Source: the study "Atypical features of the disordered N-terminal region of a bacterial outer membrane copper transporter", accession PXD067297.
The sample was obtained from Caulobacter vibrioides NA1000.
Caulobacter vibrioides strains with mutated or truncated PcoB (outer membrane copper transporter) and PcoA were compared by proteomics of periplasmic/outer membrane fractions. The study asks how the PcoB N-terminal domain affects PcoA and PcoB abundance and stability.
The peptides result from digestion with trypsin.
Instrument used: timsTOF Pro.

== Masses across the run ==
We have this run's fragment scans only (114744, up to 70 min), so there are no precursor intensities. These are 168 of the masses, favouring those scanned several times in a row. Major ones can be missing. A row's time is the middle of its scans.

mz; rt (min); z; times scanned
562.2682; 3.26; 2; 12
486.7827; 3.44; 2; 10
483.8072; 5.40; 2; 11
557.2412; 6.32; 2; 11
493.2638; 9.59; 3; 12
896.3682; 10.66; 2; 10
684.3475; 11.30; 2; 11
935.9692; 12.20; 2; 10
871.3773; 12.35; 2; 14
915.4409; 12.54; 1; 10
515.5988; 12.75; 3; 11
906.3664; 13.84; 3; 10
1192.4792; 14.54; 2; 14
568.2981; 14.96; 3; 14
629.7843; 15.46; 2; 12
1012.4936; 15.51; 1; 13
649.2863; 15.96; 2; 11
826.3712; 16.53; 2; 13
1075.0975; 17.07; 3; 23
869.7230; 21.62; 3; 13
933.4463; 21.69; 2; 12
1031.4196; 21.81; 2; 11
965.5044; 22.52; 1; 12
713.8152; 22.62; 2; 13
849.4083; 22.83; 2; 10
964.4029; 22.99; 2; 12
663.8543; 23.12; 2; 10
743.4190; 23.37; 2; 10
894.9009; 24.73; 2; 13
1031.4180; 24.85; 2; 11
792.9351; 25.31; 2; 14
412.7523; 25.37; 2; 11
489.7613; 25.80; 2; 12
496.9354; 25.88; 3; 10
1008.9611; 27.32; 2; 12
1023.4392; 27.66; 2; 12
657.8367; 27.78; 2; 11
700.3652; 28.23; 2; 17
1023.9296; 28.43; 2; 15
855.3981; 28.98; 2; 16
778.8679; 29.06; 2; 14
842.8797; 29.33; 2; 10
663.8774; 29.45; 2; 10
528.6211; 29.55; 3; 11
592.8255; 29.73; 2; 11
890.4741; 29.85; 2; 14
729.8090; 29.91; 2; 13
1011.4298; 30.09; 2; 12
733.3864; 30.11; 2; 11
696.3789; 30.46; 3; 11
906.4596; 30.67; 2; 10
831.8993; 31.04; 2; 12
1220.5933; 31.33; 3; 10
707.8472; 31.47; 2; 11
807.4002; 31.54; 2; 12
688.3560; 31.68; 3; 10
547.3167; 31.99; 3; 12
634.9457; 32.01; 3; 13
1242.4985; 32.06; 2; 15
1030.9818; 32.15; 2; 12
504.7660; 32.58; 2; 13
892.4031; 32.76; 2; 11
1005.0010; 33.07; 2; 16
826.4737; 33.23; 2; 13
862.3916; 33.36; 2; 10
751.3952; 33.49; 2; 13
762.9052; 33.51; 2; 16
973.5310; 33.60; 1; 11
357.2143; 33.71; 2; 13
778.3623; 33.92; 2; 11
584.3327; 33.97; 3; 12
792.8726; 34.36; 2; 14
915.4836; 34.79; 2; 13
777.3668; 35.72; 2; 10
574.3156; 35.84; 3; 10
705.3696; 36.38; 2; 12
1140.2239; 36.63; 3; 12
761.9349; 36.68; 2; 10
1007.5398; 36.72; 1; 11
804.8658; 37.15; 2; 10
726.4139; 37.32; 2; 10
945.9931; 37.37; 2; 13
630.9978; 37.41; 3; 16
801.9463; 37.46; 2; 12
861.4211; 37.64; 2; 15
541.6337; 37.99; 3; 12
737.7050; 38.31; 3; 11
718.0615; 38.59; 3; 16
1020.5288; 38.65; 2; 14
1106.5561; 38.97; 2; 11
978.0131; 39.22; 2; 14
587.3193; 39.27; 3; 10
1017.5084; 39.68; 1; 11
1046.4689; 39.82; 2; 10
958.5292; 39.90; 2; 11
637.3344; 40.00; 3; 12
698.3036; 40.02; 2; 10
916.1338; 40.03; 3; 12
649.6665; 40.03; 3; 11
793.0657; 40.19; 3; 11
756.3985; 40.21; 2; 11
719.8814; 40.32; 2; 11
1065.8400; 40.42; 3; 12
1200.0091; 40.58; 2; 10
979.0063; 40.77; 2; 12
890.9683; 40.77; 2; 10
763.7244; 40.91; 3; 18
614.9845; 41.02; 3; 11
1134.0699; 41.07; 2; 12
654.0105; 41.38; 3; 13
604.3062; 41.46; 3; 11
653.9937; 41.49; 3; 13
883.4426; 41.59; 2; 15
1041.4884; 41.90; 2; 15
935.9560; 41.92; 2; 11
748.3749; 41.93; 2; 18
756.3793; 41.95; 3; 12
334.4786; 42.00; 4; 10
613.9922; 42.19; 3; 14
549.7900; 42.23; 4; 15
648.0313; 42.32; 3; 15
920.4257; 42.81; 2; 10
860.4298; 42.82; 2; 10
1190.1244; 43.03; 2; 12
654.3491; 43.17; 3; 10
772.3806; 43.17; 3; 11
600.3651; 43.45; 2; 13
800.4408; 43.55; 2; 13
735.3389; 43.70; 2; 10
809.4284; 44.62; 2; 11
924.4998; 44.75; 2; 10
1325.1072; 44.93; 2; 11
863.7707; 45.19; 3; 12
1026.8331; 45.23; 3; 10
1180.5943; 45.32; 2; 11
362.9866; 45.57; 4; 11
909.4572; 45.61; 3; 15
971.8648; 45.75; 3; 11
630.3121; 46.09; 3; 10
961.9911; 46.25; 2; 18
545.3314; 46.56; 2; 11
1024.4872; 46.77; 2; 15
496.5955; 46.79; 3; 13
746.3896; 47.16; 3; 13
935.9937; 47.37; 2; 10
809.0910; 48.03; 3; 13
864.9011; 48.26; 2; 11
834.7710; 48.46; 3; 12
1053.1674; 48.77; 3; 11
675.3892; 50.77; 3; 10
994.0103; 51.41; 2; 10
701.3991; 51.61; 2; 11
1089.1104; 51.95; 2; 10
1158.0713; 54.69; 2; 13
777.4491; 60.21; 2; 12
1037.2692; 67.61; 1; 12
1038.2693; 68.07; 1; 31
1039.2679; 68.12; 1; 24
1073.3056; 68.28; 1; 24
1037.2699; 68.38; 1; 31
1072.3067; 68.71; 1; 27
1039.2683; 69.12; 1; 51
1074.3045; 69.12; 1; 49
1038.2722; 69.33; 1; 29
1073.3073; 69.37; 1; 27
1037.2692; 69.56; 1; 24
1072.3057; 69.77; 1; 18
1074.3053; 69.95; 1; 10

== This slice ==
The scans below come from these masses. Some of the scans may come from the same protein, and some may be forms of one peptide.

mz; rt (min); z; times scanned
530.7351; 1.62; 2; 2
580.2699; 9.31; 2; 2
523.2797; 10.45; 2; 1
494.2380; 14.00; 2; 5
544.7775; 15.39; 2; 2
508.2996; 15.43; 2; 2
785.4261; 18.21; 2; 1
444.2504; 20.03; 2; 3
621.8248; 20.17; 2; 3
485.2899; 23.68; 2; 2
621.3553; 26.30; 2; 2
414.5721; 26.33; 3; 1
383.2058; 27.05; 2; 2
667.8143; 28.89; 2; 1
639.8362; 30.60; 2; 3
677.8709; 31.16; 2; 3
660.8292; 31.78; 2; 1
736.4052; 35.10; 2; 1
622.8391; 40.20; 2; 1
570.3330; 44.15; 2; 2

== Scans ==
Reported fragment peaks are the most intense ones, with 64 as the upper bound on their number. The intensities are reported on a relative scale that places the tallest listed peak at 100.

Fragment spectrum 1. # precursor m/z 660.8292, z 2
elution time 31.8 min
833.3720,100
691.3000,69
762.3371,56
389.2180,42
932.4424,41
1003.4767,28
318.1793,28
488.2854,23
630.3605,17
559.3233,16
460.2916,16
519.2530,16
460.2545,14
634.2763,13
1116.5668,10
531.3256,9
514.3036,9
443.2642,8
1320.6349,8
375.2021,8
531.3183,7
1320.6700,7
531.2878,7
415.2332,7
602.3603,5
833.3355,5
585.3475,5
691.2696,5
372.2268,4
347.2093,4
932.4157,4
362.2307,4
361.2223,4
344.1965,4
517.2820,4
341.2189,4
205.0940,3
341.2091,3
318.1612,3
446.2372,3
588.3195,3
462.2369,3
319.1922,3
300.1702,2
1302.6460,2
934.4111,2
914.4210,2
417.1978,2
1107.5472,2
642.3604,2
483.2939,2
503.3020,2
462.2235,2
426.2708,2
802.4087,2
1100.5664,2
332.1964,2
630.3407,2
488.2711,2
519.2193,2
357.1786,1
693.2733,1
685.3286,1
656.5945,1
Top hit: GFLAVAAGDGSEAR
Probability correct: 0.99
Source protein: HemY domain membrane protein (CCNA_00073, A0A0H3C3P8)
Fragment annotation: 833.3720 y9, 691.3000 y7, 762.3371 y8, 389.2180 b4, 932.4424 y10, 1003.4767 y11, 318.1793 b3, 488.2854 b5, 630.3605 b7, 559.3233 b6, 460.2916 a5, 519.2530 y5, 634.2763 y6, 1116.5668 y12, 531.3256 a6, 375.2021 y3, 361.2223 a4, 205.0940 b2, 462.2369 y4, 300.1702 b3-H2O, 914.4210 y10-H2O, 417.1978 y9++, 802.4087 b9, 332.1964 int(FLA)

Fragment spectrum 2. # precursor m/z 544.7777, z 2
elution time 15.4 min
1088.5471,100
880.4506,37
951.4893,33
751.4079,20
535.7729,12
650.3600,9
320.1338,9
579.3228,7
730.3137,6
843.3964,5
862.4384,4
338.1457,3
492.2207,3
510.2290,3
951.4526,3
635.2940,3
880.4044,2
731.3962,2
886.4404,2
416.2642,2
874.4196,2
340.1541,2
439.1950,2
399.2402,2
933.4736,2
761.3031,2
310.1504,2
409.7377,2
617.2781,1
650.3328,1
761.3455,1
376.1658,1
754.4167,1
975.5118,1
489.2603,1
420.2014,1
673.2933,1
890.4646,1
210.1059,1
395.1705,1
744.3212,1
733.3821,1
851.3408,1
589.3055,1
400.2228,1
Top hit: HAETAYGLAR
Probability correct: 0.99
Source protein: HemY domain membrane protein (CCNA_00073, A0A0H3C3P8)
Fragment annotation: 1088.5471 parent, 880.4506 y8, 951.4893 y9, 751.4079 y7, 535.7729 parent-H2O++, 650.3600 y6, 320.1338 b3-H2O, 579.3228 y5, 730.3137 b7, 843.3964 b8, 862.4384 y8-H2O, 338.1457 b3, 492.2207 b5-H2O, 510.2290 b5, 416.2642 y4, 439.1950 b4, 933.4736 y9-H2O, 310.1504 a3, 673.2933 b6

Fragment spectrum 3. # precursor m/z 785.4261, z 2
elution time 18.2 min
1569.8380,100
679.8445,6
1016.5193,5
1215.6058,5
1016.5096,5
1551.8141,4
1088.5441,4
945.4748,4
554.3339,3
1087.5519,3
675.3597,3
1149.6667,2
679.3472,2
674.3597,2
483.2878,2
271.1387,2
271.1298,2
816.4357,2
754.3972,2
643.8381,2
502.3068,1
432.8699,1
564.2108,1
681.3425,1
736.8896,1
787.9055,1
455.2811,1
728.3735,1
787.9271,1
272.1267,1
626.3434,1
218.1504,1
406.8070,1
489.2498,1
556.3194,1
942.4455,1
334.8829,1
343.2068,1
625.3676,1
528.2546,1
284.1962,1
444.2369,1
Top hit: VLAAQAAEAAGDRGAAK
Probability correct: 0.90
Source protein: HemY domain membrane protein (CCNA_00073, A0A0H3C3P8)
Fragment annotation: 1569.8380 parent, 1215.6058 y13, 1016.5096 y11, 945.4748 y10, 554.3339 b6, 1087.5519 y12, 679.3472 y15++, 674.3597 y7, 483.2878 b5, 816.4357 y9, 754.3972 b8, 643.8381 y14++, 502.3068 y5, 728.3735 y8-NH3, 218.1504 y2, 625.3676 b7, 284.1962 b3

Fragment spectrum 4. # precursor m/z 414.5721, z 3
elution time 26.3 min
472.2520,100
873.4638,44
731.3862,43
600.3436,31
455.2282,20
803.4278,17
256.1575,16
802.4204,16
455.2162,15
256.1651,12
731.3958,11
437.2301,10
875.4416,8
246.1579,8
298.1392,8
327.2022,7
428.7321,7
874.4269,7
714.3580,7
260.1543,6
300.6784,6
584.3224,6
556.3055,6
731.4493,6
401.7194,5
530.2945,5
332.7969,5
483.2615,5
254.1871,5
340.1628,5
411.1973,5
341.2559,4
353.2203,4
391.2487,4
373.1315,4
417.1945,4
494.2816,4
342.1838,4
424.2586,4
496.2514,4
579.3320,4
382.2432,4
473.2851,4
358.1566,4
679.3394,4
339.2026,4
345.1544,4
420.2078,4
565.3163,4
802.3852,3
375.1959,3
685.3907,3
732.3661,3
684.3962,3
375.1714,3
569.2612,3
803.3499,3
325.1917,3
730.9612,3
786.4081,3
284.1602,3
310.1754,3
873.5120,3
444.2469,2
Top hit: LAALAAMKPEAR
Probability correct: 0.99
Source protein: HemY domain membrane protein (CCNA_00073, A0A0H3C3P8)
Fragment annotation: 472.2520 y4, 873.4638 y8, 731.3862 y6, 600.3436 y5, 455.2282 y4-NH3, 802.4204 y7, 256.1651 b3, 437.2301 y8++, 246.1579 y2, 298.1392 int(PEA), 327.2022 int(AALA), 714.3580 y6-NH3, 300.6784 y5++, 556.3055 y11-NH3++, 401.7194 y7++, 375.1959 y3

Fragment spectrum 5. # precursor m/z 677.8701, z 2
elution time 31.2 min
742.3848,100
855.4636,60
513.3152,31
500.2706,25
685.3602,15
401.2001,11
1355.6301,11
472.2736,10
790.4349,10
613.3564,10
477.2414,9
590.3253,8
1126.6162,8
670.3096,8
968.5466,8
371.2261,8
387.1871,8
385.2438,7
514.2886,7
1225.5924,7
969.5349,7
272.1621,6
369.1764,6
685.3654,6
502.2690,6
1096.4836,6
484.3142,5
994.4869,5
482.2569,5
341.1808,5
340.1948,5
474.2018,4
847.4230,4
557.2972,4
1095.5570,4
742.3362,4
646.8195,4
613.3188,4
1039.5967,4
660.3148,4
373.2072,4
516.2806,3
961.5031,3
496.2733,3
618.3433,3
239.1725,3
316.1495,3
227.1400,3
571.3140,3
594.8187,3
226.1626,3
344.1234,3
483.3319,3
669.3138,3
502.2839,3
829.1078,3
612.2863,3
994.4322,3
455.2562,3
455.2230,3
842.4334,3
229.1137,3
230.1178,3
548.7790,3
Top hit: VESALIGGDPVAAR
Probability correct: 0.99
Source protein: HemY domain membrane protein (CCNA_00073, A0A0H3C3P8)
Fragment annotation: 742.3848 y8, 855.4636 y9, 513.3152 y5, 500.2706 b5, 685.3602 y7, 401.2001 int(ESAL), 472.2736 a5, 613.3564 b6, 1126.6162 y12, 968.5466 y10, 387.1871 b4, 385.2438 int(SALI), 272.1621 int(SAL), 369.1764 b4-H2O, 482.2569 b5-H2O, 1039.5967 y11, 316.1495 b3, 842.4334 b9

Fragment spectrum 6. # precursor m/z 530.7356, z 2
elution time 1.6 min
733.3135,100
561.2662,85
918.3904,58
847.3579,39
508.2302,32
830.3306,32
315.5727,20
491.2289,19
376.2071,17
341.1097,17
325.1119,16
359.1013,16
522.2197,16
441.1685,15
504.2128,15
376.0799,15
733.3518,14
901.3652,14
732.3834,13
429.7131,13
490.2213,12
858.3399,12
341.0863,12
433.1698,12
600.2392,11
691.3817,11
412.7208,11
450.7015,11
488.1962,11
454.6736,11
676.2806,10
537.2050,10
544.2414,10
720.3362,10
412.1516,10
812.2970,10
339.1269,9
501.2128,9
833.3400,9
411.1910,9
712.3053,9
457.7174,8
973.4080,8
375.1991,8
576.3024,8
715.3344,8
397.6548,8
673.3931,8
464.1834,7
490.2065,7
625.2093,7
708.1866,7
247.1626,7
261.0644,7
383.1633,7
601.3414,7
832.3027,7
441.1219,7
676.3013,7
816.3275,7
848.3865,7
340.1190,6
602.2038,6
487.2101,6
Top hit: AAANGDADEAR
Probability correct: 0.99
Source protein: HemY domain membrane protein (CCNA_00073, A0A0H3C3P8)
Fragment annotation: 733.3135 y7, 561.2662 y5, 918.3904 y9, 847.3579 y8, 830.3306 y8-NH3, 522.2197 parent-NH3++, 901.3652 y9-NH3, 490.2213 y4, 450.7015 y9-H2O++, 676.2806 y6, 544.2414 y5-NH3, 375.1991 y3

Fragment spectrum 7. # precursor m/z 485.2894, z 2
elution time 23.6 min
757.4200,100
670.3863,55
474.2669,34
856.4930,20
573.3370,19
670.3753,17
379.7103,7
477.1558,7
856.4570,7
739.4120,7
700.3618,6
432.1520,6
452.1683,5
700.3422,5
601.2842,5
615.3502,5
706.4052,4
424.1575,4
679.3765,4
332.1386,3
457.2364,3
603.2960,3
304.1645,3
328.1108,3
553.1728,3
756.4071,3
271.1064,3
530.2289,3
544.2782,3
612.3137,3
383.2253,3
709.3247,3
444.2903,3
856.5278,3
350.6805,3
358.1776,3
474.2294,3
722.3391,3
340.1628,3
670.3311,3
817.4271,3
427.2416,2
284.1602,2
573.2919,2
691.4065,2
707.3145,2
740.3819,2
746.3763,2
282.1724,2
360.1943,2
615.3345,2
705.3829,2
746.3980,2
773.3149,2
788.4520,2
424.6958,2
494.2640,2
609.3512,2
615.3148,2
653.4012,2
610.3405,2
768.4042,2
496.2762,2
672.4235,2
Top hit: IVSPVVAER
Probability correct: 0.99
Source protein: HemY domain membrane protein (CCNA_00073, A0A0H3C3P8)
Fragment annotation: 757.4200 y7, 670.3863 y6, 474.2669 y4, 856.4930 y8, 573.3370 y5, 739.4120 y7-H2O, 457.2364 y4-NH3, 304.1645 y2, 358.1776 y3-NH3, 284.1602 int(VSP), 740.3819 y7-NH3, 496.2762 int(PVVAE)

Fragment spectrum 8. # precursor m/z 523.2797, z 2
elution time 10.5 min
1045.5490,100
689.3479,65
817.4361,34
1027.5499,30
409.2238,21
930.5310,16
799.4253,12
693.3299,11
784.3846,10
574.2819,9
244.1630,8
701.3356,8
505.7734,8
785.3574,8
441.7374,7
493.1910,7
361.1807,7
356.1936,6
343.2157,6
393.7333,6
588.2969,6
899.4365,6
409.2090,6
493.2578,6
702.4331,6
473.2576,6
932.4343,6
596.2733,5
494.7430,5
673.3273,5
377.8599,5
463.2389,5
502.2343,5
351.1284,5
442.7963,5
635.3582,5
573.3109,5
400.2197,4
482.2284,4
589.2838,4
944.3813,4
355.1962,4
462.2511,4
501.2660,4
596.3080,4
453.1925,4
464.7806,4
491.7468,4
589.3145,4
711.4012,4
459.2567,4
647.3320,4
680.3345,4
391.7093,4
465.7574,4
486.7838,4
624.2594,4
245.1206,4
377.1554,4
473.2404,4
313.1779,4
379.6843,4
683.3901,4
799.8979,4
Top hit: DLKTNETPK
Probability correct: 0.99
Source protein: HemY domain membrane protein (CCNA_00073, A0A0H3C3P8)
Fragment annotation: 1045.5490 parent, 689.3479 y6, 817.4361 y7, 409.2238 y7++, 930.5310 y8, 799.4253 y7-H2O, 784.3846 b7-H2O, 244.1630 y2, 701.3356 b6, 785.3574 b7-NH3, 588.2969 y5, 899.4365 b8, 400.2197 y7-H2O++, 465.7574 y8++

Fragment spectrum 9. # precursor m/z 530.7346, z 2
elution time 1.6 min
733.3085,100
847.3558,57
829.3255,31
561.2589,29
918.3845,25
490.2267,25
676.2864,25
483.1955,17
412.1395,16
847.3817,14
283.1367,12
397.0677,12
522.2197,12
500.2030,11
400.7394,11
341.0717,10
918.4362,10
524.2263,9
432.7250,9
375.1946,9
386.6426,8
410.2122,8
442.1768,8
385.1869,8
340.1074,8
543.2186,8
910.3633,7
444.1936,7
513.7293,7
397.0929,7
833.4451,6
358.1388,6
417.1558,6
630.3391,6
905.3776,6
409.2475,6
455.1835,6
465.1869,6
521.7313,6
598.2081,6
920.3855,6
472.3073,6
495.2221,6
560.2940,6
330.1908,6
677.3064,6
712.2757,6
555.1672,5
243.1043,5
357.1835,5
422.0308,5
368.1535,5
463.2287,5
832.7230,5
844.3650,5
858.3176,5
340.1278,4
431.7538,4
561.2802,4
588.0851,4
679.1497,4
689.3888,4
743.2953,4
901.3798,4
The same precursor as scan 6 and at about the same time. Recurring here: that scan's y3, y4, y5, y6, y7, y8 and y9.
Top hit: AAANGDADEAR
Probability correct: 0.99
Source protein: HemY domain membrane protein (CCNA_00073, A0A0H3C3P8)
Fragment annotation: 733.3085 y7, 847.3558 y8, 561.2589 y5, 918.3845 y9, 490.2267 y4, 676.2864 y6, 522.2197 parent-NH3++, 500.2030 b6, 375.1946 y3, 385.1869 b5, 521.7313 parent-H2O++, 495.2221 y10++, 357.1835 y3-H2O, 368.1535 b5-NH3, 901.3798 y9-NH3

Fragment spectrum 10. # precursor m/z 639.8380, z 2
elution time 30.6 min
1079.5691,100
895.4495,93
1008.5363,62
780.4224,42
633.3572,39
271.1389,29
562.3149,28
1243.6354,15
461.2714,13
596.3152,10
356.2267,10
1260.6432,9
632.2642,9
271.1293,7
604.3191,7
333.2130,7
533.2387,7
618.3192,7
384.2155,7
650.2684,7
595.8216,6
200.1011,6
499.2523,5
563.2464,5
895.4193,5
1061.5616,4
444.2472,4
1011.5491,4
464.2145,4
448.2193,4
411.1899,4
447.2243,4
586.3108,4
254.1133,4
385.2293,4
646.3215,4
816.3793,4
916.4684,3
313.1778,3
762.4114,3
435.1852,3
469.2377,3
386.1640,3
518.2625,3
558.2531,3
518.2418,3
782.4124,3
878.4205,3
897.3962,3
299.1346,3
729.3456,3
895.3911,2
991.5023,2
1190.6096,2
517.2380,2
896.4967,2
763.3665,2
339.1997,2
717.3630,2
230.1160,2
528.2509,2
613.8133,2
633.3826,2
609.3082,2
Top hit: AQALDFATQSVK
Probability correct: 0.99
Source protein: HemY domain membrane protein (CCNA_00073, A0A0H3C3P8)
Fragment annotation: 1079.5691 y10, 895.4495 y8, 1008.5363 y9, 780.4224 y7, 633.3572 y6, 271.1389 b3, 562.3149 y5, 461.2714 y4, 604.3191 y11++, 333.2130 y3, 200.1011 b2, 499.2523 b5, 1061.5616 y10-H2O, 444.2472 y4-NH3, 448.2193 int(FATQ), 447.2243 int(ALDF), 254.1133 b3-NH3, 646.3215 b6, 762.4114 y7-H2O, 435.1852 int(DFAT), 878.4205 y8-NH3, 991.5023 y9-NH3, 1190.6096 y11-NH3, 717.3630 b7

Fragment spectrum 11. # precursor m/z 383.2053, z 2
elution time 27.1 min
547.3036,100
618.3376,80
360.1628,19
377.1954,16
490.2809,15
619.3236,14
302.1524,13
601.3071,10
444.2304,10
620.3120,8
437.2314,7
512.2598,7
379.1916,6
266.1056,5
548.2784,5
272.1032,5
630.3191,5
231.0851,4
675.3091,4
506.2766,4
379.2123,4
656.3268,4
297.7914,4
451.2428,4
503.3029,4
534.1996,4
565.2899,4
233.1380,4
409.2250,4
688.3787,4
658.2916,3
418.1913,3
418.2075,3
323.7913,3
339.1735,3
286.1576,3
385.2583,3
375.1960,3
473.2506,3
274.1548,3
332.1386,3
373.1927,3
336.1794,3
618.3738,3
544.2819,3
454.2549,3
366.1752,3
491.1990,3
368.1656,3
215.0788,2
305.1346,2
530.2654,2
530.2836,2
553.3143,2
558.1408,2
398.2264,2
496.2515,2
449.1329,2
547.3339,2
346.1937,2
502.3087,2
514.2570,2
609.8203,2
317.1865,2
Top hit: FAGLMAR
Probability correct: 0.95
Source protein: HemY domain membrane protein (CCNA_00073, A0A0H3C3P8)
Fragment annotation: 547.3036 y5, 618.3376 y6, 377.1954 y3, 490.2809 y4, 302.1524 int(GLM), 601.3071 y6-NH3, 473.2506 y4-NH3, 274.1548 y5++, 373.1927 int(AGLM), 530.2836 y5-NH3

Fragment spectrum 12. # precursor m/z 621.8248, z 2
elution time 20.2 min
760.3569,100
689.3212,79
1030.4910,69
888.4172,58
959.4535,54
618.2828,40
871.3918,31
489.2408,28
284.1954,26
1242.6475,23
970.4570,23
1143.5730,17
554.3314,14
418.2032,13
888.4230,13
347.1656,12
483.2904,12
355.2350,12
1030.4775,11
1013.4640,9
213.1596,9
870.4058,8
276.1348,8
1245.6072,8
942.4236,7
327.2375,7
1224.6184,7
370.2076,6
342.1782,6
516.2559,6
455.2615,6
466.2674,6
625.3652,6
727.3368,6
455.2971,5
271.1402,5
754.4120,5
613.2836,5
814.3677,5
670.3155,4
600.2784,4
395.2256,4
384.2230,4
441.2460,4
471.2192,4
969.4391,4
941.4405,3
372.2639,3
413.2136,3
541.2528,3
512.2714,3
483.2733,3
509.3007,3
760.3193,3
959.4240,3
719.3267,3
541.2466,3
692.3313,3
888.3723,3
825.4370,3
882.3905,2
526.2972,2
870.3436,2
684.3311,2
Relative to scan 3, this peptide measures about 327.20 Da lighter. The peaks in common include scan 3's b3, b5, b6, b7 and b8. Shifted by that mass: scan 3's y7 to 347.1656 (y3 here), y9 to 489.2408 (y5 here), y10 to 618.2828 (y6 here), y11 to 689.3212 (y7 here), y12 to 760.3569 (y8 here).
Top hit: VLAAQAAEAAGDR
Probability correct: 0.99
Source protein: HemY domain membrane protein (CCNA_00073, A0A0H3C3P8)
Fragment annotation: 760.3569 y8, 689.3212 y7, 1030.4910 y11, 888.4172 y9, 959.4535 y10, 618.2828 y6, 871.3918 y9-NH3, 489.2408 y5, 284.1954 b3, 1242.6475 parent, 1143.5730 y12, 554.3314 b6, 418.2032 y4, 347.1656 y3, 483.2904 b5, 355.2350 b4, 1013.4640 y11-NH3, 213.1596 b2, 870.4058 y9-H2O, 942.4236 y10-NH3, 327.2375 a4, 342.1782 int(AAQA), 466.2674 b5-NH3, 625.3652 b7, 455.2971 a5, 271.1402 int(AAQ), 754.4120 b8, 600.2784 y6-H2O, 384.2230 int(LAAQ), 471.2192 y10-H2O++, 941.4405 y10-H2O, 825.4370 b9

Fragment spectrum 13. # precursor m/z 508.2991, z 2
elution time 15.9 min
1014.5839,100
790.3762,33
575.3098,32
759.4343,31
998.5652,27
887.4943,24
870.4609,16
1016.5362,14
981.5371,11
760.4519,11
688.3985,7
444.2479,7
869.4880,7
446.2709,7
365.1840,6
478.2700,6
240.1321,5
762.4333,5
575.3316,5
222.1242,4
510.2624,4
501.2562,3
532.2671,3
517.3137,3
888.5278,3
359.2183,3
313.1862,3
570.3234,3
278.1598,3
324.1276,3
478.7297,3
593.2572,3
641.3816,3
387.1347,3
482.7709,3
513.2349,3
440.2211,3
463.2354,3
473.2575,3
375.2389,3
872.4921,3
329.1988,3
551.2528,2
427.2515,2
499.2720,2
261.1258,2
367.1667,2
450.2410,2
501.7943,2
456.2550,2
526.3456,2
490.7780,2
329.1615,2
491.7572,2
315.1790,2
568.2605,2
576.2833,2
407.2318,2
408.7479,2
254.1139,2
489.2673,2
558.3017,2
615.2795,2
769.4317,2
Top hit: KQAIEALSR
Probability correct: 0.99
Source protein: HemY domain membrane protein (CCNA_00073, A0A0H3C3P8)
Fragment annotation: 575.3098 y5, 759.4343 y7, 887.4943 y8, 870.4609 y8-NH3, 688.3985 y6, 444.2479 y8++, 869.4880 y8-H2O, 446.2709 y4, 240.1321 b2-NH3, 313.1862 int(QAI), 570.3234 b5, 375.2389 y3, 427.2515 int(IEAL)

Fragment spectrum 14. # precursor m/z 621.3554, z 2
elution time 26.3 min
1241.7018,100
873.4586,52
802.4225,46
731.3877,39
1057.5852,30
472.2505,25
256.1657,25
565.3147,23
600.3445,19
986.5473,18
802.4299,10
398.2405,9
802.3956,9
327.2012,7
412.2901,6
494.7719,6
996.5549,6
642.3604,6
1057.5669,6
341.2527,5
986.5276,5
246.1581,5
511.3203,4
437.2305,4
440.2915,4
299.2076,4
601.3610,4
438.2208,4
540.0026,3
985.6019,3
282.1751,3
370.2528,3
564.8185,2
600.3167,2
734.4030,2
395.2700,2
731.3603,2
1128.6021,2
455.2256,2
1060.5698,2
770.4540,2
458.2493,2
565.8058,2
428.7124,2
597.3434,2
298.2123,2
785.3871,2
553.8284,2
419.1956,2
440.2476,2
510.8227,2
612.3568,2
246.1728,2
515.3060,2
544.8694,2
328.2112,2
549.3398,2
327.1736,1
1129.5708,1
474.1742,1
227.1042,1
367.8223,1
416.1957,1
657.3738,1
The same neutral mass as scan 4, at another charge and at about the same time. The peaks in common include that scan's b3, y2, y4, y5, y6, y7, y8 and y8++.
Top hit: LAALAAMKPEAR
Probability correct: 0.99
Source protein: HemY domain membrane protein (CCNA_00073, A0A0H3C3P8)
Fragment annotation: 1241.7018 parent, 873.4586 y8, 802.4225 y7, 731.3877 y6, 1057.5852 y10, 472.2505 y4, 256.1657 b3, 600.3445 y5, 986.5473 y9, 327.2012 int(AALA), 412.2901 a5, 996.5549 b10, 642.3604 b7, 246.1581 y2, 511.3203 b6, 437.2305 y8++, 440.2915 b5, 564.8185 y11++, 1128.6021 y11, 455.2256 y4-NH3, 770.4540 b8, 428.7124 y8-NH3++, 785.3871 y7-NH3, 612.3568 parent-H2O++, 227.1042 int(PE)

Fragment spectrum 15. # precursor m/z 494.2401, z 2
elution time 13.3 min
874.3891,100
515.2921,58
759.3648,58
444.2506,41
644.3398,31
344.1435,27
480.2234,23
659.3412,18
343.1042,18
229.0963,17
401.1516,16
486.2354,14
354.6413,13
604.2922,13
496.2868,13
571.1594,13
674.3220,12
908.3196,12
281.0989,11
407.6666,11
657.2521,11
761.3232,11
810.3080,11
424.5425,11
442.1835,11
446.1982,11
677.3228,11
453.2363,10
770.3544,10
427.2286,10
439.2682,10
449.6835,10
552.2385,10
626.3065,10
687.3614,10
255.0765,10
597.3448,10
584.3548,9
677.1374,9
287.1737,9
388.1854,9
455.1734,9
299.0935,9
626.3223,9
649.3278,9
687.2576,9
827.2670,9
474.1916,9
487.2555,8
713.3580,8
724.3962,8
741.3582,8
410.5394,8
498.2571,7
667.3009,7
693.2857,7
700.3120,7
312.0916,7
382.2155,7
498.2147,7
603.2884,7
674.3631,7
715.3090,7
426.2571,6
Top hit: LDDEAPTAR
Probability correct: 0.99
Source protein: HemY domain membrane protein (CCNA_00073, A0A0H3C3P8)
Fragment annotation: 874.3891 y8, 515.2921 y5, 759.3648 y7, 444.2506 y4, 644.3398 y6, 344.1435 b3, 427.2286 y4-NH3, 455.1734 b4-H2O, 626.3223 y6-H2O, 741.3582 y7-H2O, 498.2571 y5-NH3

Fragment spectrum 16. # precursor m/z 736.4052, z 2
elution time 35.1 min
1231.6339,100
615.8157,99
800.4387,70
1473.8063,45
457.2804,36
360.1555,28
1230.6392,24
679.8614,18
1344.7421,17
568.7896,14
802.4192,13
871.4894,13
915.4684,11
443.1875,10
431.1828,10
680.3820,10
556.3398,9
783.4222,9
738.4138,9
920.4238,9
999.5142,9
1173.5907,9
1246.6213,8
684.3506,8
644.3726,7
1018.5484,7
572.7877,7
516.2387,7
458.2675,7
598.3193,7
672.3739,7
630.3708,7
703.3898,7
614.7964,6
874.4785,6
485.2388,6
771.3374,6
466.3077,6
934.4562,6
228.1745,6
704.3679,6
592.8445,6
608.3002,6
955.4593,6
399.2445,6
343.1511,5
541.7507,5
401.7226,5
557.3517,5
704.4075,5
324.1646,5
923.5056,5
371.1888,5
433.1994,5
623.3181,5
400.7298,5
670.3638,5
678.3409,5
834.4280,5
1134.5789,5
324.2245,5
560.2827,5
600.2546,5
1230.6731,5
Top hit: LKPDFAPGVVMAAR
Probability correct: 0.90
Source protein: HemY domain membrane protein (CCNA_00073, A0A0H3C3P8)
Fragment annotation: 615.8157 y12++, 800.4387 y8, 360.1555 int(PDF), 1230.6392 y12, 679.8614 y13++, 871.4894 y9, 783.4222 y8-NH3, 644.3726 a6, 1018.5484 y10, 672.3739 b6, 703.3898 y7, 400.7298 y8++

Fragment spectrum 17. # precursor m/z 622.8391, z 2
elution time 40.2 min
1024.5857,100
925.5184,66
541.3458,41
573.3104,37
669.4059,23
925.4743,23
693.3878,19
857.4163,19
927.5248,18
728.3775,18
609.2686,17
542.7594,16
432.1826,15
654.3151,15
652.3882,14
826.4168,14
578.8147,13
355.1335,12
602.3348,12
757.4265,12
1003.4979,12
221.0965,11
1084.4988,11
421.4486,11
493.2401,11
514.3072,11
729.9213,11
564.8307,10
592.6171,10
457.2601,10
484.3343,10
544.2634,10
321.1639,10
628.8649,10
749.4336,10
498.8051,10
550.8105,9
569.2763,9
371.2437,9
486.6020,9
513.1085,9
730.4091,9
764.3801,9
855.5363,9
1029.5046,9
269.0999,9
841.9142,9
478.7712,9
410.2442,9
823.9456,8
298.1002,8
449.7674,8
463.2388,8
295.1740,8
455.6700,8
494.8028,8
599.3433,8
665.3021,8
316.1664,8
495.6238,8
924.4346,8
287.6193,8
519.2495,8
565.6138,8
Top hit: LKPDFAPGVVMA
Probability correct: 0.60
Source protein: HemY domain membrane protein (CCNA_00073, A0A0H3C3P8), if the peptide is right
Fragment annotation: 1024.5857 b10, 925.5184 b9, 573.3104 y6, 1003.4979 y10, 221.0965 y2, 316.1664 int(FAP)

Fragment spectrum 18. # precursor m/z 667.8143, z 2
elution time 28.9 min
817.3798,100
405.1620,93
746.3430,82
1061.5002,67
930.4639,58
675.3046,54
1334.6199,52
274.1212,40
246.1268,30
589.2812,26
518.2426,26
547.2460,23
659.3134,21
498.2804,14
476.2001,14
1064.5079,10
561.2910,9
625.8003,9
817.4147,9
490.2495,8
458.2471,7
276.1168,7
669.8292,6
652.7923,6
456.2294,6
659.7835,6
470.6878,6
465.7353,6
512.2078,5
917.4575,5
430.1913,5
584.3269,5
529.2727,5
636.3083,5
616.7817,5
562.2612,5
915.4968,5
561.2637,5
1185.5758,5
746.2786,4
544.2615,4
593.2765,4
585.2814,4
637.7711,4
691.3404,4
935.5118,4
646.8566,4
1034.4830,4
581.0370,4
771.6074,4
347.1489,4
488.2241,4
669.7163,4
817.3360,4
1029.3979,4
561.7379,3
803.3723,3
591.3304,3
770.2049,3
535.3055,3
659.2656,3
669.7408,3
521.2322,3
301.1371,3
Top hit: C[Carbamidomethyl]LMLAAQAEGDR
Probability correct: 0.99
Source protein: HemY domain membrane protein (CCNA_00073, A0A0H3C3P8)
Fragment annotation: 817.3798 y8, 405.1620 b3, 746.3430 y7, 1061.5002 y10, 930.4639 y9, 675.3046 y6, 1334.6199 parent, 274.1212 b2, 246.1268 a2, 589.2812 b5, 518.2426 b4, 547.2460 y5, 561.2910 a5, 490.2495 a4, 465.7353 y9++

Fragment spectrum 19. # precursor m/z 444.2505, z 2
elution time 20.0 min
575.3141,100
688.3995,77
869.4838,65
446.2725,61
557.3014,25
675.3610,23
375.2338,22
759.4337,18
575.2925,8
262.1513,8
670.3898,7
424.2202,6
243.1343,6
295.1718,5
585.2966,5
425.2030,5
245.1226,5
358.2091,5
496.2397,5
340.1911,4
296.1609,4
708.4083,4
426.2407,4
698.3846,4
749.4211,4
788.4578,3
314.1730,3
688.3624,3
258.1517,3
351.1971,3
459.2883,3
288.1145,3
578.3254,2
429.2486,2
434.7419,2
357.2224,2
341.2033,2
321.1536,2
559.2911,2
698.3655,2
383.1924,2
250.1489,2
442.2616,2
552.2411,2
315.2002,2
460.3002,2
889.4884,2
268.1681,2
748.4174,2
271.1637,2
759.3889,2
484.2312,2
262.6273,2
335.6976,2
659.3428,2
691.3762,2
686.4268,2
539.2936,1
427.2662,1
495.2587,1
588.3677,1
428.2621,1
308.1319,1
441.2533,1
Compared with scan 13, the neutral mass is about 128.10 Da lighter. Shared peaks include that scan's y3, y4, y5, y6 and y7.
Top hit: QAIEALSR
Probability correct: 0.99
Source protein: HemY domain membrane protein (CCNA_00073, A0A0H3C3P8)
Fragment annotation: 575.3141 y5, 688.3995 y6, 446.2725 y4, 557.3014 y5-H2O, 375.2338 y3, 759.4337 y7, 262.1513 y2, 670.3898 y6-H2O, 424.2202 b4-H2O, 243.1343 int(IE), 425.2030 b4-NH3, 245.1226 y2-NH3, 358.2091 y3-NH3, 496.2397 b5-NH3, 296.1609 b3-NH3, 314.1730 int(AIE), 429.2486 y4-NH3, 357.2224 y3-H2O, 335.6976 y6-H2O++, 495.2587 b5-H2O, 428.2621 y4-H2O

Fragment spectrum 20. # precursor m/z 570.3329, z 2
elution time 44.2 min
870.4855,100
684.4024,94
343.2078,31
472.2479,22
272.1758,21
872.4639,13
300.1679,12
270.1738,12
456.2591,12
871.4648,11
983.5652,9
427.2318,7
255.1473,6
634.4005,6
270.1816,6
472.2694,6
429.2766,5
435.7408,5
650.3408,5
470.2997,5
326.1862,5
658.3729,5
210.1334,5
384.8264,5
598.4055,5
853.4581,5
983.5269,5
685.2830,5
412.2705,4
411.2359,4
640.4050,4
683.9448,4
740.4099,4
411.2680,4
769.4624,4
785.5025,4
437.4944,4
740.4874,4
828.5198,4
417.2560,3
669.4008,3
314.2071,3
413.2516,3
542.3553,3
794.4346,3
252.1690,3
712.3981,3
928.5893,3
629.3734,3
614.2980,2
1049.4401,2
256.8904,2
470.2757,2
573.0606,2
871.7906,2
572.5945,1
Top hit: GVIWIVEAPR
Probability correct: 0.99
Source protein: HemY domain membrane protein (CCNA_00073, A0A0H3C3P8)
Fragment annotation: 870.4855 y7, 684.4024 y6, 343.2078 y3, 472.2479 y4, 272.1758 y2, 300.1679 int(IW), 456.2591 b4, 983.5652 y8, 427.2318 y7-NH3++, 255.1473 y2-NH3, 270.1816 b3, 435.7408 y7++, 326.1862 y3-NH3, 853.4581 y7-NH3, 413.2516 int(IWI), 252.1690 b3-H2O

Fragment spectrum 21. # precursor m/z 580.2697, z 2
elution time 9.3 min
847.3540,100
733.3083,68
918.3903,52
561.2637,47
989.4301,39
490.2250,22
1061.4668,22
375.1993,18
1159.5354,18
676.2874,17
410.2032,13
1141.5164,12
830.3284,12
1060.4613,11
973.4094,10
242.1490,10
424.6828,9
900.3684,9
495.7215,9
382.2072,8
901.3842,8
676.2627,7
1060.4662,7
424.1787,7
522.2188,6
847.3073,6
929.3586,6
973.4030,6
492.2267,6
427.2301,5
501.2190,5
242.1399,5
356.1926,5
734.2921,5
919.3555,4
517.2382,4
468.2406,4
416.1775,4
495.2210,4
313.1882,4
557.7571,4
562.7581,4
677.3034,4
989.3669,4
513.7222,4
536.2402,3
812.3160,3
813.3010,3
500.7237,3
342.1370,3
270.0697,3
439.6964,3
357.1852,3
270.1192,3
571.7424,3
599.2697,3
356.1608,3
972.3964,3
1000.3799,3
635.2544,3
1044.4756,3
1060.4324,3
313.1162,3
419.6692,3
Compared with scan 6, the neutral mass is about 99.07 Da heavier. Shared peaks include scan 6's y3, y4, y5, y6, y7, y8 and y9.
Top hit: VAAANGDADEAR
Probability correct: 0.99
Source protein: HemY domain membrane protein (CCNA_00073, A0A0H3C3P8)
Fragment annotation: 847.3540 y8, 733.3083 y7, 918.3903 y9, 561.2637 y5, 989.4301 y10, 490.2250 y4, 375.1993 y3, 1159.5354 parent, 676.2874 y6, 410.2032 b5-NH3, 830.3284 y8-NH3, 242.1490 b3, 1060.4662 y11, 424.1787 y8++, 522.2188 y11-NH3++, 427.2301 b5, 495.2210 y10++, 313.1882 b4, 357.1852 y3-H2O, 972.3964 y10-NH3

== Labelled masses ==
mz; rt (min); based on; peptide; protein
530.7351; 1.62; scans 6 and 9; AAANGDADEAR; HemY domain membrane protein (A0A0H3C3P8)
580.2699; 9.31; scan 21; VAAANGDADEAR; HemY domain membrane protein (A0A0H3C3P8)
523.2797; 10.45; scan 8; DLKTNETPK; HemY domain membrane protein (A0A0H3C3P8)
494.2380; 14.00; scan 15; LDDEAPTAR; HemY domain membrane protein (A0A0H3C3P8)
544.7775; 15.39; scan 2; HAETAYGLAR; HemY domain membrane protein (A0A0H3C3P8)
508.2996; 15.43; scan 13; KQAIEALSR; HemY domain membrane protein (A0A0H3C3P8)
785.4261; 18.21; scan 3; VLAAQAAEAAGDRGAAK; HemY domain membrane protein (A0A0H3C3P8)
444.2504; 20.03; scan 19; QAIEALSR; HemY domain membrane protein (A0A0H3C3P8)
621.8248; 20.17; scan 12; VLAAQAAEAAGDR; HemY domain membrane protein (A0A0H3C3P8)
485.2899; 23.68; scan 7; IVSPVVAER; HemY domain membrane protein (A0A0H3C3P8)
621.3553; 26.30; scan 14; LAALAAMKPEAR; HemY domain membrane protein (A0A0H3C3P8)
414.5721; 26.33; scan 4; LAALAAMKPEAR; HemY domain membrane protein (A0A0H3C3P8)
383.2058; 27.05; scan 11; FAGLMAR; HemY domain membrane protein (A0A0H3C3P8)
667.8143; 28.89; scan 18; C[Carbamidomethyl]LMLAAQAEGDR; HemY domain membrane protein (A0A0H3C3P8)
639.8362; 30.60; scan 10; AQALDFATQSVK; HemY domain membrane protein (A0A0H3C3P8)
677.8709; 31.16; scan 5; VESALIGGDPVAAR; HemY domain membrane protein (A0A0H3C3P8)
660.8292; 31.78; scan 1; GFLAVAAGDGSEAR; HemY domain membrane protein (A0A0H3C3P8)
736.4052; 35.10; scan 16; LKPDFAPGVVMAAR; HemY domain membrane protein (A0A0H3C3P8)
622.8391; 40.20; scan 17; LKPDFAPGVVMA (uncertain); HemY domain membrane protein (A0A0H3C3P8), if the peptide is right
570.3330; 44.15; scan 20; GVIWIVEAPR; HemY domain membrane protein (A0A0H3C3P8)

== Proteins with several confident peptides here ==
- Scans 1, 2, 3, 4, 5, 6, 7, 8, 9, 10, 11, 12, 13, 14, 15, 16, 18, 19, 20 and 21: 18 peptides of HemY domain membrane protein (CCNA_00073, A0A0H3C3P8). These scans cover residues 61-70, 82-104, 123-139, 158-169, 175-184, 218-226, 249-274, 307-315, 321-332, 339-352 and 358-385 of its 511 residues. Scan 17 may belong here too.